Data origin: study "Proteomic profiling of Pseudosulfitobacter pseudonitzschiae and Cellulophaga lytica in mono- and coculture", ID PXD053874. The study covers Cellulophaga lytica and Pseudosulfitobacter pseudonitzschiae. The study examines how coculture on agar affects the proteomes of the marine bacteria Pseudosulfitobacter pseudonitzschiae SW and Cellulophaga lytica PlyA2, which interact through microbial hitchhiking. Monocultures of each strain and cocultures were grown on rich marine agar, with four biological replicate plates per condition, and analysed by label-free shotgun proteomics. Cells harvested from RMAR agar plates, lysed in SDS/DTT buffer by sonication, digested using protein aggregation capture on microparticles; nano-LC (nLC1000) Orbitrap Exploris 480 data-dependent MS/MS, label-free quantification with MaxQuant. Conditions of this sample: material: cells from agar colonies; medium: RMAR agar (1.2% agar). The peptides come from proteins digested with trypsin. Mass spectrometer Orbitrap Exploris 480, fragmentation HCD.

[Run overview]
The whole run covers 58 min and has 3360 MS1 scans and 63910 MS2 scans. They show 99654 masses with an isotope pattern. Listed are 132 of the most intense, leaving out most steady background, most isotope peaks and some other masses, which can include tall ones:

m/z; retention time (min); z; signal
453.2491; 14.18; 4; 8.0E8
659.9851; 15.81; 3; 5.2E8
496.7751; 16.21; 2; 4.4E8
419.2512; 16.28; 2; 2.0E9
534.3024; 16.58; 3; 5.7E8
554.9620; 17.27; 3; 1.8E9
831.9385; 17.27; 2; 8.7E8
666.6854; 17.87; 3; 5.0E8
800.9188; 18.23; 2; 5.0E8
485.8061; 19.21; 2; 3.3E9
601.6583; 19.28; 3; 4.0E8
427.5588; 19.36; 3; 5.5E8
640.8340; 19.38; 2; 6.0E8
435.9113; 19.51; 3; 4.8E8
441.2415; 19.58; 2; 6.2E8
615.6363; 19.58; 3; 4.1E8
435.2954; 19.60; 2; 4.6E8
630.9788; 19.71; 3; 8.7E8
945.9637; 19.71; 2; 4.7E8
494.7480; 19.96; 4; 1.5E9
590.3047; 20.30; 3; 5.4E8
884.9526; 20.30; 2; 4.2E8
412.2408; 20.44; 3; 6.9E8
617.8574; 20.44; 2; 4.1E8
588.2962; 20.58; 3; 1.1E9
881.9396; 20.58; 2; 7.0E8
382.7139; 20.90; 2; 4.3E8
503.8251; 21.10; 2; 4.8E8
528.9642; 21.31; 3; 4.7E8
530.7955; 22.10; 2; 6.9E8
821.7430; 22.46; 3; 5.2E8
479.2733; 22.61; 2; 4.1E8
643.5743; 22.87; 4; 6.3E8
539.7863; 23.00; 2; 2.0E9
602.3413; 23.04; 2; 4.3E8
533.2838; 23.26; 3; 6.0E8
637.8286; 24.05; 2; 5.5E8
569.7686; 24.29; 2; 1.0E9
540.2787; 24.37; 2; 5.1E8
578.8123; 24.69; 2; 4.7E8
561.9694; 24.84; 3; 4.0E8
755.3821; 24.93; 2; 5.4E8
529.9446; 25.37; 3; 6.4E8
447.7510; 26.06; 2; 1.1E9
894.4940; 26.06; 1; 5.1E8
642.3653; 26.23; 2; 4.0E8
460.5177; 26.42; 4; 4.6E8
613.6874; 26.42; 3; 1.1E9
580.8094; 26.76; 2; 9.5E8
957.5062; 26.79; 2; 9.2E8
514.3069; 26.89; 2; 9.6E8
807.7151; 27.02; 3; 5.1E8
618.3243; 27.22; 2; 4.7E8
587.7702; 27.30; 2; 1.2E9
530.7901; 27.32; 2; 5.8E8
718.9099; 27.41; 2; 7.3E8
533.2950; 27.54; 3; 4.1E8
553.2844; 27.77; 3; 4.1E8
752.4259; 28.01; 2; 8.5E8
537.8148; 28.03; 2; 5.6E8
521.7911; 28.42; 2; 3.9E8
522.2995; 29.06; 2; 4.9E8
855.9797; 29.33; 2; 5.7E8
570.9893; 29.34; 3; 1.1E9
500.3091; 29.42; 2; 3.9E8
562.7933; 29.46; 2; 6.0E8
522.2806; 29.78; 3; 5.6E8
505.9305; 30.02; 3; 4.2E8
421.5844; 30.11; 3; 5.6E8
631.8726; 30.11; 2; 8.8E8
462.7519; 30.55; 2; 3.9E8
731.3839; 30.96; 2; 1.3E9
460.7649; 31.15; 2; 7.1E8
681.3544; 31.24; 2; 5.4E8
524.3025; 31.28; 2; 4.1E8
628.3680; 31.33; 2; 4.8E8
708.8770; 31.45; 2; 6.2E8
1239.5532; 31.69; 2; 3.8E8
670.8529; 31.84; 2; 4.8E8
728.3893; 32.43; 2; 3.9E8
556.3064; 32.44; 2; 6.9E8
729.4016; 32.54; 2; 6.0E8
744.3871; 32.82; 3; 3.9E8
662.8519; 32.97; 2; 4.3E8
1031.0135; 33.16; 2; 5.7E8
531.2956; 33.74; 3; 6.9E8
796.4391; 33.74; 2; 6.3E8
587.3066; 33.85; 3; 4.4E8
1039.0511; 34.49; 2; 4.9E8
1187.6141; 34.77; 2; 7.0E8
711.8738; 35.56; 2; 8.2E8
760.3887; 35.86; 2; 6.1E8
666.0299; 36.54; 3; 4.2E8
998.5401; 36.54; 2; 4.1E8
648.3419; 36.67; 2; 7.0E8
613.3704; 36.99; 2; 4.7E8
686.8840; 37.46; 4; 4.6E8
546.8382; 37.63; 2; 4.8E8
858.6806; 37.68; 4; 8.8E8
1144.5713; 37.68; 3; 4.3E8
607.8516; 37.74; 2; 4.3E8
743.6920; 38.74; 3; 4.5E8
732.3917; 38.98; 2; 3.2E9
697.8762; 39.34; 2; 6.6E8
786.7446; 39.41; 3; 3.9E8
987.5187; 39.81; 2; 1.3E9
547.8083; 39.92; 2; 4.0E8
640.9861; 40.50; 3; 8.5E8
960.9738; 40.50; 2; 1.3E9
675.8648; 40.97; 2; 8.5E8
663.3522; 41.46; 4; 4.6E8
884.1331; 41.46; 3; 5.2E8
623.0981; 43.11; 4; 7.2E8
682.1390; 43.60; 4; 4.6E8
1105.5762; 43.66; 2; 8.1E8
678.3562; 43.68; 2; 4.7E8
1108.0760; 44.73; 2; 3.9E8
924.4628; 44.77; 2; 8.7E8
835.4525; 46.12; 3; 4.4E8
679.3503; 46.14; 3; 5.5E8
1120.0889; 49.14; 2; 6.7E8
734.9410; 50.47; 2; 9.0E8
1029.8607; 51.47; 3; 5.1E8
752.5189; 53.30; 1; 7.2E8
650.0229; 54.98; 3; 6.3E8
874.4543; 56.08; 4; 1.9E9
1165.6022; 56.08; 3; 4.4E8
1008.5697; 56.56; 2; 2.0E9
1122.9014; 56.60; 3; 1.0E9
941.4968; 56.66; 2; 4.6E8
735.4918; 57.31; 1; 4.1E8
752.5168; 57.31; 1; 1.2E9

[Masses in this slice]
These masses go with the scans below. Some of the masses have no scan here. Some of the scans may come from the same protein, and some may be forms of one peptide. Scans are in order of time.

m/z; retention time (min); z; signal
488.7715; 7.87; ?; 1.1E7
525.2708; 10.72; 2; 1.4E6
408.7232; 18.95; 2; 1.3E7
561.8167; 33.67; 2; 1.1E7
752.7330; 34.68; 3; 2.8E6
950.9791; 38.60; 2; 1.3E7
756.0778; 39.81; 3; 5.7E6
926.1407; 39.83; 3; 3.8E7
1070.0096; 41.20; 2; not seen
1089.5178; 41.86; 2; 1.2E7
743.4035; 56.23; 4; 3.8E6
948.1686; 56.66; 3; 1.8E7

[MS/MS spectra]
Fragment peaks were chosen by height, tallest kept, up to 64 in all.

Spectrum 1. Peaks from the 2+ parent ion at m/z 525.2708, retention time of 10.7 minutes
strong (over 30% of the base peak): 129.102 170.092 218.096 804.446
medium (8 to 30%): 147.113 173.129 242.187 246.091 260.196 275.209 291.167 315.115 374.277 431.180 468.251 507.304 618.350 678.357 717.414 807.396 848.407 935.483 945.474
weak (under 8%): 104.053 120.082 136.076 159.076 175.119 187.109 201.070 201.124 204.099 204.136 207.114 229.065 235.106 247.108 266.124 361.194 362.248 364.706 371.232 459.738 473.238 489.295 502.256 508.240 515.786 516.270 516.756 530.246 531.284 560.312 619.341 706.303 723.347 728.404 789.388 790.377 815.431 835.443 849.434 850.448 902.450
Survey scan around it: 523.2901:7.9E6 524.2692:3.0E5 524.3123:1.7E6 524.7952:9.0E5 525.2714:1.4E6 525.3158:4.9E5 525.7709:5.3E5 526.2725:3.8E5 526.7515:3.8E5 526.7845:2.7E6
Interpretation: NMSVEDVKK [firm]
Protein: Peptidase M16 domain protein (Celly_2535, F0RIK8)
Fragment ions: [(147.11, "y1"), (275.21, "y2"), (374.28, "y3"), (489.30, "y4"), (618.35, "y5"), (717.41, "y6"), (804.45, "y7"), (935.48, "y8"), (468.25, "y8 2+"), (246.09, "b2"), (129.10, "y1-H2O"), (459.74, "y8-NH3 2+"), (229.07, "b2-NH3"), (315.12, "b3-H2O"), (218.10, "a2"), (516.27, "precursor-H2O 2+"), (516.76, "precursor-NH3 2+"), (187.11, "internal-SV"), (431.18, "internal-SVED"), (104.05, "Imm-M")]

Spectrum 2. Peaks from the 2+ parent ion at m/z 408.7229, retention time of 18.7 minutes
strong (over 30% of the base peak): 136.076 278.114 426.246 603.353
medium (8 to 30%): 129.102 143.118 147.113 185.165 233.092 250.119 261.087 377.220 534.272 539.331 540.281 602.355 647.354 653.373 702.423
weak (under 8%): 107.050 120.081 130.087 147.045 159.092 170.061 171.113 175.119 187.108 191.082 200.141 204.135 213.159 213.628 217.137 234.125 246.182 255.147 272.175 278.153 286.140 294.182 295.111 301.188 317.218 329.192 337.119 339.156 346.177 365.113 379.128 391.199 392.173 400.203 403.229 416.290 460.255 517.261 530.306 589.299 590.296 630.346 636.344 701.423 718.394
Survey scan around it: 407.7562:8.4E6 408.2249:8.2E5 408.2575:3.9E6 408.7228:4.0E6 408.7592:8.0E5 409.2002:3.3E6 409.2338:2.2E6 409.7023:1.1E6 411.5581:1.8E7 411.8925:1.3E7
Interpretation: YNIPGPR [firm]
Protein: Coproporphyrinogen-III oxidase (Celly_2211, F0RFQ7)
Fragment ions: [(175.12, "y1"), (272.18, "y2"), (329.19, "y3"), (426.25, "y4"), (213.63, "y4 2+"), (539.33, "y5"), (653.37, "y6"), (278.11, "b2"), (391.20, "b3"), (255.15, "y2-NH3"), (636.34, "y6-NH3"), (261.09, "b2-NH3"), (250.12, "a2"), (400.20, "precursor-NH3 2+"), (136.08, "Imm-Y")]
Probably co-isolated: IVGEVLGK/2 at m/z 407.76, with y1 147.11, y2 204.14, b2 213.16, y3 317.22, y4 416.29, y6 602.36, y7 701.42

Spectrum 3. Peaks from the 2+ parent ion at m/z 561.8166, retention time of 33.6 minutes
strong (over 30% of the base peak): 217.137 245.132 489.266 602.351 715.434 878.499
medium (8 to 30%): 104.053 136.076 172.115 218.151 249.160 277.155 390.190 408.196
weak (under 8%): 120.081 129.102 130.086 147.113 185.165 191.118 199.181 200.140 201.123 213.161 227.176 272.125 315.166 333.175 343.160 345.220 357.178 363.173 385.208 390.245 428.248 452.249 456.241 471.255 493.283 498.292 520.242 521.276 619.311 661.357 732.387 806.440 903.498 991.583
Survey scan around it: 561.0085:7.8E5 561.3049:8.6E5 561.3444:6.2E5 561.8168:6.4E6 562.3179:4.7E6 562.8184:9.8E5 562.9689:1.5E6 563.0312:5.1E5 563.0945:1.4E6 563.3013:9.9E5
Interpretation: MIYLIVGDAK [firm]
Protein: Peptidase M16 domain protein (Celly_2535, F0RIK8)
Fragment ions: [(147.11, "y1"), (218.15, "y2"), (333.18, "y3"), (489.27, "y5"), (602.35, "y6"), (715.43, "y7"), (878.50, "y8"), (991.58, "y9"), (245.13, "b2"), (408.20, "b3"), (521.28, "b4"), (129.10, "y1-H2O"), (130.09, "y1-NH3"), (200.14, "y2-H2O"), (201.12, "y2-NH3"), (315.17, "y3-H2O"), (471.26, "y5-H2O"), (217.14, "a2"), (493.28, "a4"), (185.17, "internal-IV-CO"), (199.18, "internal-LI-CO"), (213.16, "internal-IV"), (227.18, "internal-LI"), (249.16, "internal-IY-CO"), (272.13, "internal-VGD"), (277.16, "internal-IY"), (343.16, "internal-VGDA"), (385.21, "internal-IVGD"), (104.05, "Imm-M"), (136.08, "Imm-Y")]

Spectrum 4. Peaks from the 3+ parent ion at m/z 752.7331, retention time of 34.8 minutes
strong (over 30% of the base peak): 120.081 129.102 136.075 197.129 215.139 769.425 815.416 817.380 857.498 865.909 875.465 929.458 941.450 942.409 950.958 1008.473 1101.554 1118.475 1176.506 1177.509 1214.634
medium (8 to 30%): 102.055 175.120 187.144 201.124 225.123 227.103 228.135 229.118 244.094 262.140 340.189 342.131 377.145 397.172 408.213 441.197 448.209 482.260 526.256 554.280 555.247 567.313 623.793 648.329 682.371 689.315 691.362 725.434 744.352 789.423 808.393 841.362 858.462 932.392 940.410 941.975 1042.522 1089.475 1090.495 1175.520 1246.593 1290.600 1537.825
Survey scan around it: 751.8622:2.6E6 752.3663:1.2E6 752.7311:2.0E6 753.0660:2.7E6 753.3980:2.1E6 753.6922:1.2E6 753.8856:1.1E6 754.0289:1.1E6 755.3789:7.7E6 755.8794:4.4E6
Interpretation: LNKLGYGEPELLNPDEVLKD [good]
Protein: Peptidase M16 domain protein (Celly_2535, F0RIK8)
Fragment ions: [(262.14, "y2"), (815.42, "y7"), (408.21, "y7 2+"), (929.46, "y8"), (1042.52, "y9"), (691.36, "y12 2+"), (228.14, "b2"), (875.47, "b8"), (1101.55, "b10"), (1214.63, "b11"), (682.37, "y12-H2O 2+"), (941.98, "y17-H2O 2+"), (340.19, "internal-PEL"), (342.13, "internal-PDE"), (441.20, "internal-PDEV"), (554.28, "internal-PDEVL"), (567.31, "internal-PELLN"), (102.06, "Imm-E"), (136.08, "Imm-Y")]

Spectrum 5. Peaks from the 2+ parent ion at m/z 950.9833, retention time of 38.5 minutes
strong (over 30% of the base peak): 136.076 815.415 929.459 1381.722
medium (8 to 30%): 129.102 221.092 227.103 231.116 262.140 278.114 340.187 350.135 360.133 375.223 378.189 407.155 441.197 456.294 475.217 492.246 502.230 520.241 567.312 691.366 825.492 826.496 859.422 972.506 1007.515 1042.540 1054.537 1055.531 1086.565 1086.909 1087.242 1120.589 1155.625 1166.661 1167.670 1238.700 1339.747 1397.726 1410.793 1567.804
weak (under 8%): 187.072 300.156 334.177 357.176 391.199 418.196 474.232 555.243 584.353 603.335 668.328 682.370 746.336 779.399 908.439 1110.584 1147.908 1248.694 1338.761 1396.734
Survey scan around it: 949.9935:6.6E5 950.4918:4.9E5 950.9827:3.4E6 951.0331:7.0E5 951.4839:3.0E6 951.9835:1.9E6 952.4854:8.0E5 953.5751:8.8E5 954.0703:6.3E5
Compared with scan 4, this peptide measures about 355.23 Da lighter. The peaks in common include that scan's y2, y7, y8, y9 and y12 2+. Moved by the same mass: scan 4's b8 to 520.24 (b5 here), b10 to 746.34 (b7 here), b11 to 859.42 (b8 here).
Interpretation: LGYGEPELLNPDEVLKD [firm]
Protein: Peptidase M16 domain protein (Celly_2535, F0RIK8)
Fragment ions: [(262.14, "y2"), (375.22, "y3"), (603.34, "y5"), (815.42, "y7"), (929.46, "y8"), (1042.54, "y9"), (1155.63, "y10"), (1381.72, "y12"), (691.37, "y12 2+"), (334.18, "b3"), (391.20, "b4"), (520.24, "b5"), (746.34, "b7"), (859.42, "b8"), (972.51, "b9"), (502.23, "b5-H2O"), (492.25, "a5"), (187.07, "internal-GE"), (221.09, "internal-GY"), (227.10, "internal-EP"), (278.11, "internal-GYG"), (340.19, "internal-PEL"), (350.14, "internal-YGE"), (407.16, "internal-GYGE"), (441.20, "internal-PDEV"), (567.31, "internal-PELLN"), (136.08, "Imm-Y")]

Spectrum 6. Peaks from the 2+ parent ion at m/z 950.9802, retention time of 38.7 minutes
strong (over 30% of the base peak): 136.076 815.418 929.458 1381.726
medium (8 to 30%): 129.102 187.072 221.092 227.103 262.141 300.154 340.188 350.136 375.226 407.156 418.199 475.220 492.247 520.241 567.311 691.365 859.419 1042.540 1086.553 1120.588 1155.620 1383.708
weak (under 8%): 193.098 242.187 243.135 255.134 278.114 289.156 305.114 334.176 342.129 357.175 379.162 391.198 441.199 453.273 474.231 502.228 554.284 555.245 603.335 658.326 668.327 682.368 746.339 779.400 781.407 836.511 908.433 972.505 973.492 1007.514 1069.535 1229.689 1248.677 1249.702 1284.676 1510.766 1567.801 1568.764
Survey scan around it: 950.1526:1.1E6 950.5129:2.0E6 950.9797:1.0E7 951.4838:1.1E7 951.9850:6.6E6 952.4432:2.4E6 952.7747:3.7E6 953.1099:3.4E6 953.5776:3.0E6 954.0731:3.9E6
Same precursor as scan 5 and at about the same time. Shared peaks include that scan's y3, y5, y7, y8, y9, y10, y12 and y12 2+.
Interpretation: LGYGEPELLNPDEVLKD [firm]
Protein: Peptidase M16 domain protein (Celly_2535, F0RIK8)
Fragment ions: [(262.14, "y2"), (375.23, "y3"), (603.34, "y5"), (815.42, "y7"), (929.46, "y8"), (1042.54, "y9"), (1155.62, "y10"), (1284.68, "y11"), (1381.73, "y12"), (691.37, "y12 2+"), (1510.77, "y13"), (1567.80, "y14"), (334.18, "b3"), (391.20, "b4"), (520.24, "b5"), (746.34, "b7"), (859.42, "b8"), (972.51, "b9"), (1086.55, "b10"), (682.37, "y12-H2O 2+"), (502.23, "b5-H2O"), (1069.54, "b10-NH3"), (492.25, "a5"), (187.07, "internal-GE"), (193.10, "internal-GY-CO"), (221.09, "internal-GY"), (227.10, "internal-EP"), (242.19, "internal-LK"), (243.14, "internal-EL"), (278.11, "internal-GYG"), (340.19, "internal-PEL"), (342.13, "internal-PDE"), (350.14, "internal-YGE"), (407.16, "internal-GYGE"), (441.20, "internal-PDEV"), (453.27, "internal-PELL"), (554.28, "internal-PDEVL"), (567.31, "internal-PELLN"), (136.08, "Imm-Y")]

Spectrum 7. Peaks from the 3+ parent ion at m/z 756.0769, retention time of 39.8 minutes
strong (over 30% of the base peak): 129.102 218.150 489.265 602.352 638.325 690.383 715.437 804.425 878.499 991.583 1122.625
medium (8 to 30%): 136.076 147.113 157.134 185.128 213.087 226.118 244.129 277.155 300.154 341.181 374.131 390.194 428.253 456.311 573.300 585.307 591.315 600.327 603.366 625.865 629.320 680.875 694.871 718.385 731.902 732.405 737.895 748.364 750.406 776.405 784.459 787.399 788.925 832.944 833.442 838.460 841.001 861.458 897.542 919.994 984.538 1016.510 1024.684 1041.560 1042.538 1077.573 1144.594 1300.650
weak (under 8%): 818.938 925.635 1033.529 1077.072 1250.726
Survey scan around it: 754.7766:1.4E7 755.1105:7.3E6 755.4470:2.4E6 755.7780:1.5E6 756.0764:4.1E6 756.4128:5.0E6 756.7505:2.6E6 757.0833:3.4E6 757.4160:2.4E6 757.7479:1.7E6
Against scan 3, the neutral mass is about 1143.59 Da heavier. The peaks in common include that scan's y1, y2, y5, y6, y7, y8 and y9.
Interpretation: LADKYVNPDKMIYLIVGDAK [firm]
Protein: Peptidase M16 domain protein (Celly_2535, F0RIK8)
Fragment ions: [(147.11, "y1"), (218.15, "y2"), (390.19, "y4"), (489.27, "y5"), (602.35, "y6"), (715.44, "y7"), (878.50, "y8"), (991.58, "y9"), (1122.63, "y10"), (1250.73, "y11"), (625.87, "y11 2+"), (731.90, "y13 2+"), (788.93, "y14 2+"), (838.46, "y15 2+"), (919.99, "y16 2+"), (1041.56, "y18 2+"), (1077.07, "y19 2+"), (718.39, "y19 3+"), (185.13, "b2"), (300.15, "b3"), (428.25, "b4"), (591.32, "b5"), (690.38, "b6"), (804.43, "b7"), (1016.51, "b9"), (1144.59, "b10"), (638.33, "b11 2+"), (694.87, "b12 2+"), (776.41, "b13 2+"), (832.94, "b14 2+"), (129.10, "y1-H2O"), (573.30, "b5-H2O"), (787.40, "b7-NH3"), (629.32, "b11-H2O 2+"), (157.13, "a2"), (750.41, "precursor-NH3 3+"), (213.09, "internal-PD"), (244.13, "internal-DK"), (277.16, "internal-IY"), (341.18, "internal-PDK"), (585.31, "internal-PDKMI"), (136.08, "Imm-Y"), (732.41, "y13 2+ 13C"), (833.44, "b14 2+ 13C"), (1077.57, "y19 2+ 13C")]

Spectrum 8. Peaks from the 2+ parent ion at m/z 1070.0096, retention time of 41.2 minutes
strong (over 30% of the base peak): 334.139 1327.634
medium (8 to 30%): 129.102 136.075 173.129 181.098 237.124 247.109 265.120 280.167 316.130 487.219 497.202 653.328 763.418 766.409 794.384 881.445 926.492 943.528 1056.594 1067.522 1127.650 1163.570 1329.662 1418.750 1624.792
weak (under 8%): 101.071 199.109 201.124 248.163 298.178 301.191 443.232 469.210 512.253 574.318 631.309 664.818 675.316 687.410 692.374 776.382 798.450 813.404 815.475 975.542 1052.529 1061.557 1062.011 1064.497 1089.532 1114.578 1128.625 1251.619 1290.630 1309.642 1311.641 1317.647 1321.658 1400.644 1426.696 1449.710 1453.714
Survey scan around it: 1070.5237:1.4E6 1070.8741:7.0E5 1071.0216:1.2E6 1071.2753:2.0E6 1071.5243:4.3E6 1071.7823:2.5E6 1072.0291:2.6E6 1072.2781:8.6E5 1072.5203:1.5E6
Interpretation: YTSYPTVPYWDINTFSGK [good]
Protein: Coproporphyrinogen-III oxidase (Celly_2211, F0RFQ7)
Fragment ions: [(653.33, "y6"), (766.41, "y7"), (881.45, "y8"), (1067.52, "y9"), (1327.63, "y11"), (1426.70, "y12"), (1624.79, "y14"), (265.12, "b2"), (129.10, "y1-H2O"), (1309.64, "y11-H2O"), (247.11, "b2-H2O"), (334.14, "b3-H2O"), (497.20, "b4-H2O"), (794.38, "b7-H2O"), (237.12, "a2"), (173.13, "internal-TV-CO"), (181.10, "internal-PT-H2O"), (199.11, "internal-PT"), (201.12, "internal-TV"), (280.17, "internal-PTV-H2O"), (298.18, "internal-PTV"), (675.32, "internal-PYWDI"), (136.08, "Imm-Y")]

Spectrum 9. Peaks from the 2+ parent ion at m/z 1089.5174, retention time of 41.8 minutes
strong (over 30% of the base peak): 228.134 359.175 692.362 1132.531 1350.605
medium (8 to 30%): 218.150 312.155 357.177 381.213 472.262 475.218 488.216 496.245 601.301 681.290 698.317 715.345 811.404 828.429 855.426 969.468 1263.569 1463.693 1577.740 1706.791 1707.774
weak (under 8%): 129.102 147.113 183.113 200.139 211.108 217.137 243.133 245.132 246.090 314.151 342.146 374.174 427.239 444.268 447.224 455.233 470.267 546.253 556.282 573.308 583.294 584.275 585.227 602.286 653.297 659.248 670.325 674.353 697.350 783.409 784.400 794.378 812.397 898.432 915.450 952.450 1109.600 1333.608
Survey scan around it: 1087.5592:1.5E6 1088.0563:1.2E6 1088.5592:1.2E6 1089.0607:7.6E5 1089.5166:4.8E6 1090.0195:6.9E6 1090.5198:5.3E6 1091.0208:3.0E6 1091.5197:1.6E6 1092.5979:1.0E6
Interpretation: LNMLENISMYNYPVDYAK [firm]
Protein: Peptidase M16 domain protein (Celly_2535, F0RIK8)
Fragment ions: [(147.11, "y1"), (218.15, "y2"), (381.21, "y3"), (496.25, "y4"), (692.36, "y6"), (855.43, "y7"), (969.47, "y8"), (1132.53, "y9"), (1263.57, "y10"), (1350.61, "y11"), (1463.69, "y12"), (1577.74, "y13"), (228.13, "b2"), (359.18, "b3"), (472.26, "b4"), (601.30, "b5"), (715.35, "b6"), (828.43, "b7"), (129.10, "y1-H2O"), (674.35, "y6-H2O"), (952.45, "y8-NH3"), (211.11, "b2-NH3"), (342.15, "b3-NH3"), (455.23, "b4-NH3"), (583.29, "b5-H2O"), (584.28, "b5-NH3"), (698.32, "b6-NH3"), (811.40, "b7-NH3"), (898.43, "b8-NH3"), (200.14, "a2"), (444.27, "a4"), (573.31, "a5"), (217.14, "internal-ML-CO"), (243.13, "internal-LE"), (245.13, "internal-ML"), (246.09, "internal-NM"), (312.16, "internal-PVD"), (357.18, "internal-LEN"), (374.17, "internal-MLE"), (475.22, "internal-YPVD"), (488.22, "internal-NMLE"), (546.25, "internal-PVDYA")]

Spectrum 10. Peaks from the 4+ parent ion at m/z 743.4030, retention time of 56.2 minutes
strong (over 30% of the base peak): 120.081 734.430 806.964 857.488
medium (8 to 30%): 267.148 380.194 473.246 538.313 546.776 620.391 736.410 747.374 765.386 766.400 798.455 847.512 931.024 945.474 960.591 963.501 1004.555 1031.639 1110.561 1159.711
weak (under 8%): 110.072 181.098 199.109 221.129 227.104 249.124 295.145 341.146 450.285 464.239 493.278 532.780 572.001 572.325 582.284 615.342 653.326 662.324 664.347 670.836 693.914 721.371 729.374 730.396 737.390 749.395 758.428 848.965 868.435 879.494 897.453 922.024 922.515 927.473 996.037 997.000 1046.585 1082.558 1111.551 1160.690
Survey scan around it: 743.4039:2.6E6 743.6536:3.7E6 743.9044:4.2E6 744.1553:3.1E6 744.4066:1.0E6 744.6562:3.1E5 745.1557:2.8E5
Interpretation: ELHLGGGTPTFFTPENLQALINGIFRK [firm]
Protein: Coproporphyrinogen-III oxidase (Celly_2211, F0RFQ7)
Fragment ions: [(450.29, "y3"), (620.39, "y5"), (734.43, "y6"), (847.51, "y7"), (960.59, "y8"), (1031.64, "y9"), (1159.71, "y10"), (693.91, "y12 2+"), (758.43, "y13 2+"), (806.96, "y14 2+"), (538.31, "y14 3+"), (857.49, "y15 2+"), (572.00, "y15 3+"), (931.02, "y16 2+"), (1004.56, "y17 2+"), (380.19, "b3"), (493.28, "b4"), (664.35, "b7"), (765.39, "b8"), (963.50, "b10"), (1110.56, "b11"), (798.46, "y14-NH3 2+"), (848.97, "y15-NH3 2+"), (922.02, "y16-H2O 2+"), (922.52, "y16-NH3 2+"), (996.04, "y17-NH3 2+"), (1046.59, "y18-NH3 2+"), (747.37, "b8-H2O"), (945.47, "b10-H2O"), (473.25, "b10-H2O 2+"), (546.78, "b11-H2O 2+"), (670.84, "b13-H2O 2+"), (897.45, "b17-H2O 2+"), (997.00, "b19-H2O 2+"), (181.10, "internal-TP-H2O"), (199.11, "internal-TP"), (221.13, "internal-TF-CO"), (227.10, "internal-PE"), (249.12, "internal-TF"), (267.15, "internal-FF-CO"), (295.15, "internal-FF"), (341.15, "internal-PEN"), (653.33, "internal-PENLQA"), (110.07, "Imm-H"), (120.08, "Imm-F")]

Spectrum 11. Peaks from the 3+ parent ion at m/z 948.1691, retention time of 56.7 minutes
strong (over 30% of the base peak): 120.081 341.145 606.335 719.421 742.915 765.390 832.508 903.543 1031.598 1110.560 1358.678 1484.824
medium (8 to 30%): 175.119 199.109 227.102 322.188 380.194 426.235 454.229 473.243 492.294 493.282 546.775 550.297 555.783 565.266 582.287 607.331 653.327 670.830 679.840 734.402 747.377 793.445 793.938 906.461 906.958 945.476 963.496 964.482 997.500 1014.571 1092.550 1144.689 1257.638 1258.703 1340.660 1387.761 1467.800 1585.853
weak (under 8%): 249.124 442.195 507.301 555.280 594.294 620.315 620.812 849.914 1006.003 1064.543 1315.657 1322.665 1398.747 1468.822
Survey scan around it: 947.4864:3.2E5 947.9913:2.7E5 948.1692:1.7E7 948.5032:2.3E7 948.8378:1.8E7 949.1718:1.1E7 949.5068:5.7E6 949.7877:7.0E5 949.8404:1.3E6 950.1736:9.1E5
Against scan 10, this peptide measures about 128.10 Da lighter. Shared peaks include scan 10's b3, b4, b8, b10 and b11. Shifted by that mass: scan 10's y3 to 322.19 (y2 here), y5 to 492.29 (y4 here), y6 to 606.34 (y5 here), y7 to 719.42 (y6 here), y8 to 832.51 (y7 here).
Interpretation: ELHLGGGTPTFFTPENLQALINGIFR [firm]
Protein: Coproporphyrinogen-III oxidase (Celly_2211, F0RFQ7)
Fragment ions: [(175.12, "y1"), (322.19, "y2"), (492.29, "y4"), (606.34, "y5"), (719.42, "y6"), (832.51, "y7"), (903.54, "y8"), (1031.60, "y9"), (1144.69, "y10"), (1387.76, "y12"), (1484.82, "y13"), (742.92, "y13 2+"), (1585.85, "y14"), (793.45, "y14 2+"), (380.19, "b3"), (493.28, "b4"), (550.30, "b5"), (607.33, "b6"), (765.39, "b8"), (963.50, "b10"), (1110.56, "b11"), (555.78, "b11 2+"), (1257.64, "b12"), (1358.68, "b13"), (679.84, "b13 2+"), (849.91, "b16 2+"), (906.46, "b17 2+"), (1006.00, "b19 2+"), (1014.57, "y9-NH3"), (1467.80, "y13-NH3"), (734.40, "y13-NH3 2+"), (747.38, "b8-H2O"), (945.48, "b10-H2O"), (473.24, "b10-H2O 2+"), (1092.55, "b11-H2O"), (546.78, "b11-H2O 2+"), (620.32, "b12-H2O 2+"), (1340.66, "b13-H2O"), (670.83, "b13-H2O 2+"), (997.50, "b19-NH3 2+"), (199.11, "internal-TP"), (227.10, "internal-PE"), (249.12, "internal-TF"), (341.15, "internal-PEN"), (442.20, "internal-TPEN"), (454.23, "internal-PENL"), (582.29, "internal-PENLQ"), (594.29, "internal-PTFFT"), (653.33, "internal-PENLQA"), (120.08, "Imm-F"), (620.81, "b12-H2O 2+ 13C"), (906.96, "b17 2+ 13C")]

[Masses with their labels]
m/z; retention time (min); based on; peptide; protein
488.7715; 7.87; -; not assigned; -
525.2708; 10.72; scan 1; NMSVEDVKK; Peptidase M16 domain protein (F0RIK8)
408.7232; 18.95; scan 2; YNIPGPR; Coproporphyrinogen-III oxidase (F0RFQ7)
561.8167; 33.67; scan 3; MIYLIVGDAK; Peptidase M16 domain protein (F0RIK8)
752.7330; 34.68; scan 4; LNKLGYGEPELLNPDEVLKD; Peptidase M16 domain protein (F0RIK8)
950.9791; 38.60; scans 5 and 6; LGYGEPELLNPDEVLKD; Peptidase M16 domain protein (F0RIK8)
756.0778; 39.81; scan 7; LADKYVNPDKMIYLIVGDAK; Peptidase M16 domain protein (F0RIK8)
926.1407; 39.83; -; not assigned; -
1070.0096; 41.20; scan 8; YTSYPTVPYWDINTFSGK; Coproporphyrinogen-III oxidase (F0RFQ7)
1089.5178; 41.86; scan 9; LNMLENISMYNYPVDYAK; Peptidase M16 domain protein (F0RIK8)
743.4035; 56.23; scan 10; ELHLGGGTPTFFTPENLQALINGIFRK; Coproporphyrinogen-III oxidase (F0RFQ7)
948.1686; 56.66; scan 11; ELHLGGGTPTFFTPENLQALINGIFR; Coproporphyrinogen-III oxidase (F0RFQ7)

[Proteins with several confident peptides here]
- Scans 1, 3, 4, 5, 6, 7 and 9: 6 peptides of Peptidase M16 domain protein (Celly_2535, F0RIK8). These scans cover residues 872-889, 897-925 and 931-950 of its 950 residues.
- Scans 2, 8, 10 and 11: 4 peptides of Coproporphyrinogen-III oxidase (Celly_2211, F0RFQ7). These scans cover residues 8-32 and 106-132 of its 453 residues.